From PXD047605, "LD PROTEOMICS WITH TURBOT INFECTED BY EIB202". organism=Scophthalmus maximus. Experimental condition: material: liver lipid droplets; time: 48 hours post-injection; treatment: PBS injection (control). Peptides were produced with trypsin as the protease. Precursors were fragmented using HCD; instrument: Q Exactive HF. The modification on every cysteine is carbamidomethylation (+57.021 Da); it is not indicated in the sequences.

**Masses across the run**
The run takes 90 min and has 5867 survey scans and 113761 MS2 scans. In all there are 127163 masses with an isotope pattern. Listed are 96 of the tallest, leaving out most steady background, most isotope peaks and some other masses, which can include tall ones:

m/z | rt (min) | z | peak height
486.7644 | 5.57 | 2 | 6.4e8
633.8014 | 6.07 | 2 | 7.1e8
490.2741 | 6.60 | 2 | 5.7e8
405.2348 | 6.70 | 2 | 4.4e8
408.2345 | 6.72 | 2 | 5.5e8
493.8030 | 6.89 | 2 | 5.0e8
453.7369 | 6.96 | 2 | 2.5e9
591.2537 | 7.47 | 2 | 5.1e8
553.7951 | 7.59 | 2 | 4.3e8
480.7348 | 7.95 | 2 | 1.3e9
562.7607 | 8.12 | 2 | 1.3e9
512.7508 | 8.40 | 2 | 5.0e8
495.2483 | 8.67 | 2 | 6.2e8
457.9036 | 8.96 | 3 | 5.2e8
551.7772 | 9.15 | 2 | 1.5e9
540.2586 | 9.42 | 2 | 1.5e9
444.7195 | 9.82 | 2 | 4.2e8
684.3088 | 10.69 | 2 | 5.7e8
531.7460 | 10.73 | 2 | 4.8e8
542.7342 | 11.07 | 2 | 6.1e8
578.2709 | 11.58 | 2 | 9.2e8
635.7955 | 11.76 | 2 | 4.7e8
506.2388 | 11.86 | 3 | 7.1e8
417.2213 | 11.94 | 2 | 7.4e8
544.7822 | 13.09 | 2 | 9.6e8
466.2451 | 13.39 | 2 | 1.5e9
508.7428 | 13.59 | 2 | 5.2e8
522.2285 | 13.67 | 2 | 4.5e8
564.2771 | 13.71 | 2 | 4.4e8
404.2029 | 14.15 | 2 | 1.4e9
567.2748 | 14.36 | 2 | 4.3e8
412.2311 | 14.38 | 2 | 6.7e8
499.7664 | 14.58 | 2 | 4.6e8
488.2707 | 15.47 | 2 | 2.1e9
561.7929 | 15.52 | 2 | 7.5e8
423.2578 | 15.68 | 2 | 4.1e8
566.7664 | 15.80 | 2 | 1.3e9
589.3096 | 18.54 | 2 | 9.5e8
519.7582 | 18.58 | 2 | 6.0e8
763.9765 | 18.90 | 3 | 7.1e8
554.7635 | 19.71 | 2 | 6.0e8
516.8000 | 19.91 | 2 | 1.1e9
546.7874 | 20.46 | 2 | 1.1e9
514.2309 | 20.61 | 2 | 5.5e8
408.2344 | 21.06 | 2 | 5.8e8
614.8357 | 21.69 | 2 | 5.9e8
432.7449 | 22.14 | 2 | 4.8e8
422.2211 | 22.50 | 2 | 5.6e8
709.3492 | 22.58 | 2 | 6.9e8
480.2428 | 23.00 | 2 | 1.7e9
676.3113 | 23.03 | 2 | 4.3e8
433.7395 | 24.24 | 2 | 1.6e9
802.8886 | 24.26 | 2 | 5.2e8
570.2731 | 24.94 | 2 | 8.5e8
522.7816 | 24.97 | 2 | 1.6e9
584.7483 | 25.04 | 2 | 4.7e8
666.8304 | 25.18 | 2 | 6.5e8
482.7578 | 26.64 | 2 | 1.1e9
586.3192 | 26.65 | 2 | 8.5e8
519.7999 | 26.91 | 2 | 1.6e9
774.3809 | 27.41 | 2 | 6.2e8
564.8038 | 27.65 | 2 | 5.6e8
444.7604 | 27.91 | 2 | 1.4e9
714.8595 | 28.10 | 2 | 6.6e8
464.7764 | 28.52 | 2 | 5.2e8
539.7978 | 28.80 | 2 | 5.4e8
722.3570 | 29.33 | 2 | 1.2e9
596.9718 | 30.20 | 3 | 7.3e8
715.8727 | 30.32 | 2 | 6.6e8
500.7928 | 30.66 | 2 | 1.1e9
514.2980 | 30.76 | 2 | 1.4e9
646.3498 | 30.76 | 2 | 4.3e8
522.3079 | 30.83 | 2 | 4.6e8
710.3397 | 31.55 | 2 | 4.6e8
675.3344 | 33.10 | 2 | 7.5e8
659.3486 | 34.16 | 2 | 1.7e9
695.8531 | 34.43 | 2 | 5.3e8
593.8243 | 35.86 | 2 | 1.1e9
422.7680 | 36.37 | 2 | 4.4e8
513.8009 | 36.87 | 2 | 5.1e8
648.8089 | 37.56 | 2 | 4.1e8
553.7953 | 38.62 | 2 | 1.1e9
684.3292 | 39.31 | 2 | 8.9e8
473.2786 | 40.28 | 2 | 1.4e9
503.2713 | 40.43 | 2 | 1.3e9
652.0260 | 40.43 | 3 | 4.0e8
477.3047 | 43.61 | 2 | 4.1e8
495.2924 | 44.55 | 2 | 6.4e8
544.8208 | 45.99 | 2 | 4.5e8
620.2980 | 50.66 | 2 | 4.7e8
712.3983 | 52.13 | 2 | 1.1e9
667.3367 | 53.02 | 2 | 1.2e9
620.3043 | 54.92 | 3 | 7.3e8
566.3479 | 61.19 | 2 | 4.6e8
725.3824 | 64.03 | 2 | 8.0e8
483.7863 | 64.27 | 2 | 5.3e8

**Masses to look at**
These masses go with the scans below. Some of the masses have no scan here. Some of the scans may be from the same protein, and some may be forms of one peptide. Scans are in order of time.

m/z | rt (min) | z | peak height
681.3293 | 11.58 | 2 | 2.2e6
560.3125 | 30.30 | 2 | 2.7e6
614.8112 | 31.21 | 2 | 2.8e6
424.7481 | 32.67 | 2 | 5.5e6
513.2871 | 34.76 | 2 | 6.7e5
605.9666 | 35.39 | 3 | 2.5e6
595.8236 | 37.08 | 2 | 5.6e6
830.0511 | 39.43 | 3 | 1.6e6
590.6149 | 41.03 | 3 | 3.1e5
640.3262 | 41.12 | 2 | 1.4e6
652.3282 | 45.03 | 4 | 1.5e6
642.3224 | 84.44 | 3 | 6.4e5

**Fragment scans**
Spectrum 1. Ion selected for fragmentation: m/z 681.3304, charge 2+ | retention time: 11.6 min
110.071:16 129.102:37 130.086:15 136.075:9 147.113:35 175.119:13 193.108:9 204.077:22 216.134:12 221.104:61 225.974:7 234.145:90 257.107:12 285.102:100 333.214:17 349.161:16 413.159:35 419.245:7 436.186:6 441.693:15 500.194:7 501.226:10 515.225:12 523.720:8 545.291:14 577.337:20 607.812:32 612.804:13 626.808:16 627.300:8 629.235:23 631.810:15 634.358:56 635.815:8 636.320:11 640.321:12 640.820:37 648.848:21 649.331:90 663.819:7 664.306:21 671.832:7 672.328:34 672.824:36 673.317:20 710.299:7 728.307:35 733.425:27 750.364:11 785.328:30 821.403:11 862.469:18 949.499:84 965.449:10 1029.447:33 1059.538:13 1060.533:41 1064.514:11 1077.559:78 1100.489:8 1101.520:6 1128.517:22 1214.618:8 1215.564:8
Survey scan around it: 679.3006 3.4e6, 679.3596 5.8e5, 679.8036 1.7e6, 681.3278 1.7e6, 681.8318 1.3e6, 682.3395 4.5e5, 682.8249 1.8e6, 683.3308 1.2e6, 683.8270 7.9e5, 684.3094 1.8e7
Proposed peptides:
1. M[+15.9949]HQSEVGPFVSK, probability 99%
Source protein: Methylglutaconyl-CoA hydratase mitochondrial (F2P81_009291, A0A6A4SYT2)
Matched peaks: 110.07 -> immonium H; 129.10 -> y(1)-H2O; 130.09 -> y(1)-NH3; 147.11 -> y(1); 216.13 -> y(2)-H2O; 221.10 -> b(2)-CH4SO; 234.15 -> y(2); 257.11 -> a(2); 285.10 -> b(2); 333.21 -> y(3); 349.16 -> b(3)-CH4SO; 413.16 -> b(3); 441.69 -> b(8)++; 500.19 -> b(4); 515.23 -> b(9)++; 577.34 -> y(5); 607.81 -> y(11)++; 629.24 -> b(5); 634.36 -> y(6); 649.33 -> prec-CH4SO++; 664.31 -> b(6)-CH4SO; 672.33 -> prec-H2O++; 672.82 -> prec-H2O++ isotope; 710.30 -> b(6)-H2O; 728.31 -> b(6); 733.43 -> y(7); 785.33 -> b(7); 862.47 -> y(8); 949.50 -> y(9); 965.45 -> b(9)-CH4SO; 1029.45 -> b(9); 1059.54 -> y(10)-H2O; 1060.53 -> y(10)-NH3; 1064.51 -> b(10)-CH4SO; 1077.56 -> y(10); 1128.52 -> b(10); 1214.62 -> y(11)

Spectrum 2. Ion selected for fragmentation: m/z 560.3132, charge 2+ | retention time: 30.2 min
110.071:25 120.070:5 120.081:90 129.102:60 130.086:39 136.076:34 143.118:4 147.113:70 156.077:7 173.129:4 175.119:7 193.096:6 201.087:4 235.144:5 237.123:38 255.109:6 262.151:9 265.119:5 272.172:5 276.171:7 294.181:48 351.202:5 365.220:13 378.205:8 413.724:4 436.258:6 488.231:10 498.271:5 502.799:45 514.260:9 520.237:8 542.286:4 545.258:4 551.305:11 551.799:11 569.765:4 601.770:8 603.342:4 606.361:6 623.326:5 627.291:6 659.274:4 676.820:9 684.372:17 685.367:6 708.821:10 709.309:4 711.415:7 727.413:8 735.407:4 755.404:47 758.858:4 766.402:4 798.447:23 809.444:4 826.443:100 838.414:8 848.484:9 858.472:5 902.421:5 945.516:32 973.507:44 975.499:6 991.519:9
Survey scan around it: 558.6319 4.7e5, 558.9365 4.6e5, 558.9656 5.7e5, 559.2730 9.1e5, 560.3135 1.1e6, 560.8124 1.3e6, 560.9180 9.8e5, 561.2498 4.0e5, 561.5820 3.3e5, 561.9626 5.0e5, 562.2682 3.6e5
Proposed peptides:
1. DRLEGLAAFK, probability 99%
Source protein: Methylglutaconyl-CoA hydratase mitochondrial (F2P81_009291, A0A6A4SYT2)
Matched peaks: 120.08 -> immonium F; 129.10 -> y(1)-H2O; 130.09 -> y(1)-NH3; 147.11 -> y(1); 255.11 -> b(2)-NH3; 276.17 -> y(2)-H2O; 294.18 -> y(2); 365.22 -> y(3); 378.21 -> b(7)++; 413.72 -> b(8)++; 436.26 -> y(4); 502.80 -> y(9)++; 514.26 -> b(4); 551.31 -> prec-H2O++; 551.80 -> prec-NH3++; 606.36 -> y(6); 684.37 -> b(6); 727.41 -> a(7); 735.41 -> y(7); 755.40 -> b(7); 798.45 -> a(8); 826.44 -> b(8); 848.48 -> y(8); 945.52 -> a(9); 973.51 -> b(9)

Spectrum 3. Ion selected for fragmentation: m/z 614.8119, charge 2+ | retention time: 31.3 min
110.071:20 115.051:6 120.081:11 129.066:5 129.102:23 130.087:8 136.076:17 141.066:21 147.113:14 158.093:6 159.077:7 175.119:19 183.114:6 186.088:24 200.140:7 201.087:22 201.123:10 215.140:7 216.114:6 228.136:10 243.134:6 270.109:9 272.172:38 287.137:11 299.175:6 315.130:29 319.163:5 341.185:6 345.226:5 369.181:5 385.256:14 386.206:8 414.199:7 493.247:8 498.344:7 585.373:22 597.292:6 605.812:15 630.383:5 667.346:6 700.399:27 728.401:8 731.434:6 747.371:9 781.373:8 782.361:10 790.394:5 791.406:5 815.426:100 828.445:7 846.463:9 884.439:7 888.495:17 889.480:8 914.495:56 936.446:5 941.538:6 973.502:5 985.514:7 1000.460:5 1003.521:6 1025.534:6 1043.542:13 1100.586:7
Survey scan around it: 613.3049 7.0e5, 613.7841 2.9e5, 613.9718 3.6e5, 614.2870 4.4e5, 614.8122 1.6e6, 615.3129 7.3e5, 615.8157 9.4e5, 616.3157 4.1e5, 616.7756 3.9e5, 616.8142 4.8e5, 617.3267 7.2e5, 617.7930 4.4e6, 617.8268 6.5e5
Proposed peptides:
1. GGAEVDDSLLPR, probability 99%
Source protein: Fish virus induced TRIM protein-like (F2P81_015823, A0A2U9CEH2)
Matched peaks: 115.05 -> b(2); 129.07 -> internal GA; 158.09 -> a(3); 175.12 -> y(1); 183.11 -> internal SL-H2O; 186.09 -> b(3); 201.09 -> internal AE; 201.12 -> internal SL; 272.17 -> y(2); 287.14 -> a(4); 315.13 -> b(4); 385.26 -> y(3); 386.21 -> a(5); 414.20 -> b(5); 498.34 -> y(4); 585.37 -> y(5); 605.81 -> prec-H2O++; 700.40 -> y(6); 815.43 -> y(7); 914.50 -> y(8); 1025.53 -> y(9)-H2O; 1043.54 -> y(9)
Looks chimeric with: KPDPLAFDGIR, charge 2, m/z 614.84; its peaks: 341.19 -> b(3); 345.23 -> y(3); 888.50 -> y(8); 1003.52 -> y(9)

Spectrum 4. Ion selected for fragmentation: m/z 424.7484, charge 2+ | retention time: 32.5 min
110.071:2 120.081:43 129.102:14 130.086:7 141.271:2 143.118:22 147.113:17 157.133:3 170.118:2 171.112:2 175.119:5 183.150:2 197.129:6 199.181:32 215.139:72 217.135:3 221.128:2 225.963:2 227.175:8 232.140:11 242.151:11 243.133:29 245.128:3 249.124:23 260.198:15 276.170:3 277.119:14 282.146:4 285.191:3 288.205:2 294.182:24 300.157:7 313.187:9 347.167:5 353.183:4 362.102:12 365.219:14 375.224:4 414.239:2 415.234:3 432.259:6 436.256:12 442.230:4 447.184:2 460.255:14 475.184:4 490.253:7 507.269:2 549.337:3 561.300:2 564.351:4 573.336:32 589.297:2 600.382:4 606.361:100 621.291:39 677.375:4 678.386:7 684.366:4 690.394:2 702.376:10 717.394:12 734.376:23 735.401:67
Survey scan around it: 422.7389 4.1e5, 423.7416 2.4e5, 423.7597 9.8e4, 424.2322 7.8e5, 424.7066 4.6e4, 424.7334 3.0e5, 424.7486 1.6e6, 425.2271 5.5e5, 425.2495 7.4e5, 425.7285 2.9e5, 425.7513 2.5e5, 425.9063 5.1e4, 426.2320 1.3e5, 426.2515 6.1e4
Compared with scan 2, this peptide measures about 271.13 Da lighter. Shared peaks include that scan's y(1), y(2), y(3), y(4), y(6) and y(7). Shifted by that mass: that scan's b(4) to 243.13 (b(2) here), b(9) to 702.38 (b(7) here).
Proposed peptides:
1. LEGLAAFK, probability 99%
Source protein: Methylglutaconyl-CoA hydratase mitochondrial (F2P81_009291, A0A6A4SYT2)
Matched peaks: 120.08 -> immonium F; 129.10 -> y(1)-H2O; 130.09 -> y(1)-NH3; 143.12 -> internal GL-CO; 147.11 -> y(1); 171.11 -> internal GL; 215.14 -> a(2); 242.15 -> internal GLA; 243.13 -> b(2); 276.17 -> y(2)-H2O; 282.15 -> b(3)-H2O; 294.18 -> y(2); 300.16 -> b(3); 313.19 -> internal GLAA; 365.22 -> y(3); 436.26 -> y(4); 549.34 -> y(5); 606.36 -> y(6); 684.37 -> b(7)-H2O; 702.38 -> b(7); 717.39 -> y(7)-H2O; 735.40 -> y(7)

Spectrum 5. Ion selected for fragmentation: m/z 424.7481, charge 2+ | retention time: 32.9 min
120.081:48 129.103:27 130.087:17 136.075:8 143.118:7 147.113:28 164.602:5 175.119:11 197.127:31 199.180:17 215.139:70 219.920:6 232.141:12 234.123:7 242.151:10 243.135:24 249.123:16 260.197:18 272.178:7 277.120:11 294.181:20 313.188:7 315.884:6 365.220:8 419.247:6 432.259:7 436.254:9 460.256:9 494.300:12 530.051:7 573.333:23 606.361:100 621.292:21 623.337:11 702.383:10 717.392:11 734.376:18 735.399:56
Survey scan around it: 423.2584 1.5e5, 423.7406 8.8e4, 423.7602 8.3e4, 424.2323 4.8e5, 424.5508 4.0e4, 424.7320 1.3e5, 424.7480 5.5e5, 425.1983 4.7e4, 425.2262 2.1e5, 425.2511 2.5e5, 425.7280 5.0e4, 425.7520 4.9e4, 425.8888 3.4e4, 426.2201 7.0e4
The same precursor as scan 4 and at about the same time. Shared peaks include that scan's b(2), b(7), y(1), y(2), y(3), y(4), y(6) and y(7).
Proposed peptides:
1. LEGLAAFK, probability 99%
Source protein: Methylglutaconyl-CoA hydratase mitochondrial (F2P81_009291, A0A6A4SYT2)
Matched peaks: 120.08 -> immonium F; 129.10 -> y(1)-H2O; 130.09 -> y(1)-NH3; 147.11 -> y(1); 215.14 -> a(2); 242.15 -> internal GLA; 243.14 -> b(2); 294.18 -> y(2); 313.19 -> internal GLAA; 365.22 -> y(3); 436.25 -> y(4); 606.36 -> y(6); 702.38 -> b(7); 717.39 -> y(7)-H2O; 735.40 -> y(7)

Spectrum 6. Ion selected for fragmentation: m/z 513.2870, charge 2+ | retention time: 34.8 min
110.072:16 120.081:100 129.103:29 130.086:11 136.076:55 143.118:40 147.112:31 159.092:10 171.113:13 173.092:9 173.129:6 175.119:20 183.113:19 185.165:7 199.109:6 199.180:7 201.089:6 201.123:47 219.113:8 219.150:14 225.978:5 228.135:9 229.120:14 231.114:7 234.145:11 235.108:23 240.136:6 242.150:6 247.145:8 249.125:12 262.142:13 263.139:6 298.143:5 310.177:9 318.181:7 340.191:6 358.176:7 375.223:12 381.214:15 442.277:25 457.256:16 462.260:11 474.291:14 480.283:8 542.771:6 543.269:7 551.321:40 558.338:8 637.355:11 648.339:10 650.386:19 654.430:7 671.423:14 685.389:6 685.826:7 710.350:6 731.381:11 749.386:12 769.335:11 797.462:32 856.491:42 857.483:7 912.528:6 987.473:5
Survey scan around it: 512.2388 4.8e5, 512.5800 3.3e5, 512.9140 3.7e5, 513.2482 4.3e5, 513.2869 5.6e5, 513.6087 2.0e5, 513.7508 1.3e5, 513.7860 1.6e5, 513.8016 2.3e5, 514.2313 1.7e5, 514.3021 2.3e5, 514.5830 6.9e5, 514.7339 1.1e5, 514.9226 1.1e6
Proposed peptides:
1. EVFVAVAYK, probability 99%
Source protein: Fish virus induced TRIM protein-like (F2P81_015823, A0A2U9CEH2)
Matched peaks: 120.08 -> immonium F; 129.10 -> y(1)-H2O; 130.09 -> y(1)-NH3; 136.08 -> immonium Y; 147.11 -> y(1); 201.12 -> a(2); 229.12 -> b(2); 242.15 -> internal AVA; 310.18 -> y(2); 318.18 -> internal FVA; 358.18 -> b(3)-H2O; 381.21 -> y(3); 480.28 -> y(4); 551.32 -> y(5); 650.39 -> y(6); 797.46 -> y(7)

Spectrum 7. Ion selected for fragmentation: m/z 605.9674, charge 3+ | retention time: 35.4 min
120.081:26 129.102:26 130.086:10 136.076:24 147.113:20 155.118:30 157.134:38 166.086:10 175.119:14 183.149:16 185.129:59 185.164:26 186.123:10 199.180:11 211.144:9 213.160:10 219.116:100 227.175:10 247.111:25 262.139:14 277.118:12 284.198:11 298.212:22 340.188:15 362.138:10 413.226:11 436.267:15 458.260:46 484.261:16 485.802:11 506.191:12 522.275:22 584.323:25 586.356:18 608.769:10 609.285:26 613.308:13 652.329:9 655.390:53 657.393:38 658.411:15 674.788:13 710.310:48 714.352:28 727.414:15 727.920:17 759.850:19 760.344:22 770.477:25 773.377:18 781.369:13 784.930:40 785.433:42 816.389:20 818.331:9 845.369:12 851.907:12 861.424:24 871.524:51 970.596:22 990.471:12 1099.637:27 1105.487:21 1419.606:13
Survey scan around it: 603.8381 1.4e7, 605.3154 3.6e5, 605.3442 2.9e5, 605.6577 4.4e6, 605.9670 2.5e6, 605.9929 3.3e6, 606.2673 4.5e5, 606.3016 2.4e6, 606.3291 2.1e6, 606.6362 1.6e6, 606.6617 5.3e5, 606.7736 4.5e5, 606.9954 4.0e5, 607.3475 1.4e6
Proposed peptides:
1. IALVADQDEFTEATHR, probability 99%
Source protein: Transmembrane protein 63A (tmem63a, A0A8D3EB78)
Matched peaks: 120.08 -> immonium F; 157.13 -> a(2); 175.12 -> y(1); 185.13 -> b(2); 284.20 -> internal ALV; 298.21 -> b(3); 413.23 -> y(3); 484.26 -> y(4); 608.77 -> y(10)-NH3++; 613.31 -> y(5); 674.79 -> y(11)++; 710.31 -> y(12)++; 714.35 -> y(6); 759.85 -> y(13)++; 816.39 -> y(14)++; 851.91 -> y(15)++; 861.42 -> y(7); 990.47 -> y(8); 1105.49 -> y(9); 1419.61 -> y(12)
Looks chimeric with: M[+15.9949]VDGSPIEVTLAKPVDK, charge 3, m/z 605.66; its peaks: 147.11 -> y(1); 247.11 -> b(2); 262.14 -> y(2); 362.14 -> b(3); 458.26 -> y(4); 506.19 -> b(5); 586.36 -> y(5); 657.39 -> y(6); 770.48 -> y(7); 845.37 -> b(8); 871.52 -> y(8); 970.60 -> y(9); 1099.64 -> y(10)

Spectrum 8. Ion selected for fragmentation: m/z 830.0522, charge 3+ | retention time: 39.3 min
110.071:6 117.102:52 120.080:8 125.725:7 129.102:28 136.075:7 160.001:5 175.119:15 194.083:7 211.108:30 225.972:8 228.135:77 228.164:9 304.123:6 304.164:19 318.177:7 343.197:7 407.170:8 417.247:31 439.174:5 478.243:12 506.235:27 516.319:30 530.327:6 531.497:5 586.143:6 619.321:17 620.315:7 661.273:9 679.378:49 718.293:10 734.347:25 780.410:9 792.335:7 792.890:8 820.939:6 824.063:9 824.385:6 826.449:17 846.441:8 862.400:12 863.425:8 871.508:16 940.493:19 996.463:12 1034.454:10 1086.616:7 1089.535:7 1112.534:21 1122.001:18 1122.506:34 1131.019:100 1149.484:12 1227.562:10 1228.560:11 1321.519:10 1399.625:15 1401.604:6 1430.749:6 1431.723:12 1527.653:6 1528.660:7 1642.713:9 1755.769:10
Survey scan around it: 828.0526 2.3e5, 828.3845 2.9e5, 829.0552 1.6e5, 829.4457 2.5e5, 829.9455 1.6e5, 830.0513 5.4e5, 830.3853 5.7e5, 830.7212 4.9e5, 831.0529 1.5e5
Proposed peptides:
1. VQPGDHVIDQGDDGDNFYVIER, probability 99%
Source protein: cAMP-dependent protein kinase type II-alpha regulatory subunit (F2P81_012121, A0A6A4SVW5)
Matched peaks: 110.07 -> immonium H; 120.08 -> immonium F; 136.08 -> immonium Y; 175.12 -> y(1); 211.11 -> b(2)-NH3; 228.14 -> b(2); 304.16 -> y(2); 407.17 -> internal PGDH; 417.25 -> y(3); 506.24 -> internal PGDHV; 516.32 -> y(4); 619.32 -> internal PGDHVI; 679.38 -> y(5); 824.06 -> prec-H2O+++; 824.39 -> prec-NH3+++; 826.45 -> y(6); 846.44 -> b(8); 940.49 -> y(7); 996.46 -> y(17)++; 1089.54 -> b(10); 1112.53 -> y(9); 1122.00 -> y(20)-H2O++; 1122.51 -> y(20)-NH3++; 1131.02 -> y(20)++; 1227.56 -> y(10); 1228.56 -> y(10) isotope; 1399.63 -> y(12); 1527.65 -> y(13); 1528.66 -> y(13) isotope; 1642.71 -> y(14); 1755.77 -> y(15)

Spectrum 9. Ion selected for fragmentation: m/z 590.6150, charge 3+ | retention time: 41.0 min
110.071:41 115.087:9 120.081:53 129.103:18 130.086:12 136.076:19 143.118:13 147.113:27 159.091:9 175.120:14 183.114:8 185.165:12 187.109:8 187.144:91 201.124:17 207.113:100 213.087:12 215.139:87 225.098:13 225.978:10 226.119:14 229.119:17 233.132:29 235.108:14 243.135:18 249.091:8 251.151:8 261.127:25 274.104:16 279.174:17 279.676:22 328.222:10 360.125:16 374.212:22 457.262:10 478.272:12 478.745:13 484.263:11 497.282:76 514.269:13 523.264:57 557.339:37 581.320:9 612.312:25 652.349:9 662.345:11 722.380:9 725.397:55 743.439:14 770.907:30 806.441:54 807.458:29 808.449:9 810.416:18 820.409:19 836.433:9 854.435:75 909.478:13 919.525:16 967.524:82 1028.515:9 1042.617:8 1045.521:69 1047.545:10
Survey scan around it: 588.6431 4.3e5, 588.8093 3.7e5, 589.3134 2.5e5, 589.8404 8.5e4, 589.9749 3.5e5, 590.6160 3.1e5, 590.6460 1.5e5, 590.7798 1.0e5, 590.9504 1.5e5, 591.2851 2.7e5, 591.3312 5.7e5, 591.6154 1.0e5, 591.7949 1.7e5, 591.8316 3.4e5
Proposed peptides:
1. SFEM[+15.9949]TIPQFQNFHK, probability 55%
Source protein: COMM domain-containing protein 6 (F2P81_021405, A0A6A4S3D3), if the peptide is right
Matched peaks: 110.07 -> immonium H; 120.08 -> immonium F; 129.10 -> y(1)-H2O; 130.09 -> y(1)-NH3; 147.11 -> y(1); 207.11 -> a(2); 235.11 -> b(2); 523.26 -> y(8)++; 820.41 -> y(6); 1045.52 -> y(8)
Looks chimeric with: TLIELDPAGPR, charge 2, m/z 591.33; its peaks: 175.12 -> y(1); 215.14 -> b(2); 328.22 -> b(3); 457.26 -> b(4); 497.28 -> y(5); 612.31 -> y(6); 725.40 -> y(7); 854.44 -> y(8); 967.52 -> y(9)

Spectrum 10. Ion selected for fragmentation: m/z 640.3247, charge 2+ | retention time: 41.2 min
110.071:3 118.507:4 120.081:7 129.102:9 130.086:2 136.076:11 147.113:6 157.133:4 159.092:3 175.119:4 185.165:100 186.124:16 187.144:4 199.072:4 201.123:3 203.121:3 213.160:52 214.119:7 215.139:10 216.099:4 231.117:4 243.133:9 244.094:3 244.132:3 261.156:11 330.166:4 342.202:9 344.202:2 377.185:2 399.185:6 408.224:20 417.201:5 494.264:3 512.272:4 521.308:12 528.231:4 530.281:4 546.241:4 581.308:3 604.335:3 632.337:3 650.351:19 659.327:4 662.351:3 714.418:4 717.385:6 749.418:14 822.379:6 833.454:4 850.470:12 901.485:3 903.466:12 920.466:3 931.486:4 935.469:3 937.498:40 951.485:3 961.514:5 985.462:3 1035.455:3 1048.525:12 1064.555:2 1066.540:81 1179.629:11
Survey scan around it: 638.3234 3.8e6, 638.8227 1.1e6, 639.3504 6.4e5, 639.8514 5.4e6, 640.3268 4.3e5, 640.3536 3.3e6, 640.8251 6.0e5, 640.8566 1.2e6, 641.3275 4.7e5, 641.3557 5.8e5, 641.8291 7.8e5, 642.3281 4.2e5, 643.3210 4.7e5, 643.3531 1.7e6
Proposed peptides:
1. NVYWENLSVR, probability 40%
Source protein: Transmembrane protein 63A (tmem63a, A0A8D3EB78), if the peptide is right
Matched peaks: 136.08 -> immonium Y; 159.09 -> immonium W; 175.12 -> y(1); 186.12 -> a(2); 214.12 -> b(2); 377.19 -> b(3); 546.24 -> b(4)-NH3; 717.39 -> y(6); 903.47 -> y(7); 1048.53 -> y(8)-H2O; 1066.54 -> y(8)

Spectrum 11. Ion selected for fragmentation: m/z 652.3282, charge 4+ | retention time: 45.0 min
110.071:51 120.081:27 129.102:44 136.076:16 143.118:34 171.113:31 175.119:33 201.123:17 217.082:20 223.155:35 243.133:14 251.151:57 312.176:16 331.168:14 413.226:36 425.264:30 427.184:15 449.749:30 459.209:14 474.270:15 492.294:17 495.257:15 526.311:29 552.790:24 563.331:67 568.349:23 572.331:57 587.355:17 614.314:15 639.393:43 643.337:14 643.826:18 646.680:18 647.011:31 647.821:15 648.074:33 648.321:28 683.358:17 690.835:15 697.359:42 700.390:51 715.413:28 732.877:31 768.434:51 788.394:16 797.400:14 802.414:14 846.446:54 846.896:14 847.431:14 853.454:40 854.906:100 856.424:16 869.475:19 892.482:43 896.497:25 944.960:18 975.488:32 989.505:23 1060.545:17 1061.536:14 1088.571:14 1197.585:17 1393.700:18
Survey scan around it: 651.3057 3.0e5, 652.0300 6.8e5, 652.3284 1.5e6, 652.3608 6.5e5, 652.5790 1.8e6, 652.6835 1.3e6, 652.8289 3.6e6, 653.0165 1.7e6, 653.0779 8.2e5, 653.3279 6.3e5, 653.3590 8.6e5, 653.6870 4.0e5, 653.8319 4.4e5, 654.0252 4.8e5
Proposed peptides:
1. KQDIELEQLEHTEDPTQFLHR, probability 99%
Source protein: Fish virus induced TRIM protein-like (F2P81_015823, A0A2U9CEH2)
Matched peaks: 110.07 -> immonium H; 120.08 -> b(2)-H2O++; 175.12 -> y(1); 312.18 -> y(2); 425.26 -> y(3); 449.75 -> y(7)++; 572.33 -> y(4); 614.31 -> b(5); 647.82 -> prec-H2O++++; 648.07 -> prec-NH3++++; 648.32 -> prec-NH3++++ isotope; 683.36 -> y(5)-NH3; 690.84 -> y(11)++; 700.39 -> y(5); 732.88 -> b(12)++; 788.39 -> b(13)-H2O++; 797.40 -> b(13)++; 854.91 -> b(14)++; 944.96 -> b(16)-H2O++
Looks chimeric with: HLLQAPVDDAQELLHTR, charge 3, m/z 652.68; its peaks: 251.15 -> b(2); 413.23 -> y(3); 492.29 -> b(4); 526.31 -> y(4); 563.33 -> b(5); 639.39 -> y(5); 768.43 -> y(6); 896.50 -> y(7); 989.51 -> b(9); 1060.55 -> b(10); 1197.59 -> y(10); 1393.70 -> y(12)

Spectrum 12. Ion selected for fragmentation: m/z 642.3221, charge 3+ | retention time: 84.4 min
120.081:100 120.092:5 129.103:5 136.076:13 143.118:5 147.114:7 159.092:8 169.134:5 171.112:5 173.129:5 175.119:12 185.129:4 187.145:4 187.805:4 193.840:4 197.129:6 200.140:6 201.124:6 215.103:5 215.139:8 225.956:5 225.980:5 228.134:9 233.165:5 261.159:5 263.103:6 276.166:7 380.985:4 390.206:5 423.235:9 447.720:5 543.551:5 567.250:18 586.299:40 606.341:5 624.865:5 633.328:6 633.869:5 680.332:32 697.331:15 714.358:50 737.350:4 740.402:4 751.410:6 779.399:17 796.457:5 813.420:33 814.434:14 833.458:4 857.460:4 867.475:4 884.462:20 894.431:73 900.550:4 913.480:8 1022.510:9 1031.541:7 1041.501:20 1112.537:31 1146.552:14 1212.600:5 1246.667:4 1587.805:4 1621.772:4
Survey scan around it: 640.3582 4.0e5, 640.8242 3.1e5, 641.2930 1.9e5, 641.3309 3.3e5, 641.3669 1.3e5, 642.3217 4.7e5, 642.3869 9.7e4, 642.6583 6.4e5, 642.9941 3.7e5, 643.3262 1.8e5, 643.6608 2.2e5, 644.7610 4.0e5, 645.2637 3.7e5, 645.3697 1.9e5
Proposed peptides:
1. [-17.0265]-QRPSDLVDFAVQYFTR, probability 99%
Source protein: cAMP-dependent protein kinase type II-alpha regulatory subunit (F2P81_012121, A0A6A4SVW5)
Matched peaks: 120.08 -> immonium F; 136.08 -> immonium Y; 143.12 -> internal AV-CO; 171.11 -> internal AV; 175.12 -> y(1); 200.14 -> internal VQ-CO; 215.10 -> internal VD; 228.13 -> internal VQ; 263.10 -> internal DF; 276.17 -> y(2); 390.21 -> b(7)++; 423.24 -> y(3); 447.72 -> b(8)++; 567.25 -> b(5); 586.30 -> y(4); 680.33 -> b(6); 697.33 -> y(5)-NH3; 714.36 -> y(5); 751.41 -> a(7); 779.40 -> b(7); 813.42 -> y(6); 884.46 -> y(7); 894.43 -> b(8); 1031.54 -> y(8); 1041.50 -> b(9); 1112.54 -> b(10); 1146.55 -> y(9)

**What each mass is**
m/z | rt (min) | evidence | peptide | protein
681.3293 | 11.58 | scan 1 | M[+15.9949]HQSEVGPFVSK | Methylglutaconyl-CoA hydratase mitochondrial (A0A6A4SYT2)
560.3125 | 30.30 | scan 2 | DRLEGLAAFK | Methylglutaconyl-CoA hydratase mitochondrial (A0A6A4SYT2)
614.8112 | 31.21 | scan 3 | GGAEVDDSLLPR | Fish virus induced TRIM protein-like (A0A2U9CEH2)
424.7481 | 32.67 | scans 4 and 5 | LEGLAAFK | Methylglutaconyl-CoA hydratase mitochondrial (A0A6A4SYT2)
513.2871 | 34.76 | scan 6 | EVFVAVAYK | Fish virus induced TRIM protein-like (A0A2U9CEH2)
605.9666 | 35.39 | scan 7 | IALVADQDEFTEATHR | tmem63a
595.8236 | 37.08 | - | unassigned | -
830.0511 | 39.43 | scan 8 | VQPGDHVIDQGDDGDNFYVIER | cAMP-dependent protein kinase type II-alpha regulatory subunit (A0A6A4SVW5)
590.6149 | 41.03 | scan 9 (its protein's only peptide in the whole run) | SFEM[+15.9949]TIPQFQNFHK (uncertain) | COMM domain-containing protein 6 (A0A6A4S3D3), if the peptide is right (rests on one peptide)
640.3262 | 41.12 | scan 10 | NVYWENLSVR (only a guess) | tmem63a, if the peptide is right
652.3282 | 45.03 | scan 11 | KQDIELEQLEHTEDPTQFLHR | Fish virus induced TRIM protein-like (A0A2U9CEH2)
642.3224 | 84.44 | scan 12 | [-17.0265]-QRPSDLVDFAVQYFTR | cAMP-dependent protein kinase type II-alpha regulatory subunit (A0A6A4SVW5)

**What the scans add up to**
- Scans 1, 2, 4 and 5: 3 peptides of Methylglutaconyl-CoA hydratase mitochondrial (F2P81_009291, A0A6A4SYT2). These scans cover residues 132-143 and 303-312 of its 322 residues.
- Scans 3, 6 and 11: 3 peptides of Fish virus induced TRIM protein-like (F2P81_015823, A0A2U9CEH2). These scans cover residues 231-251, 287-298 and 375-383 of its 489 residues.
- Scans 8 and 12: 2 peptides of cAMP-dependent protein kinase type II-alpha regulatory subunit (F2P81_012121, A0A6A4SVW5). These scans cover residues 65-80 and 197-218 of its 522 residues.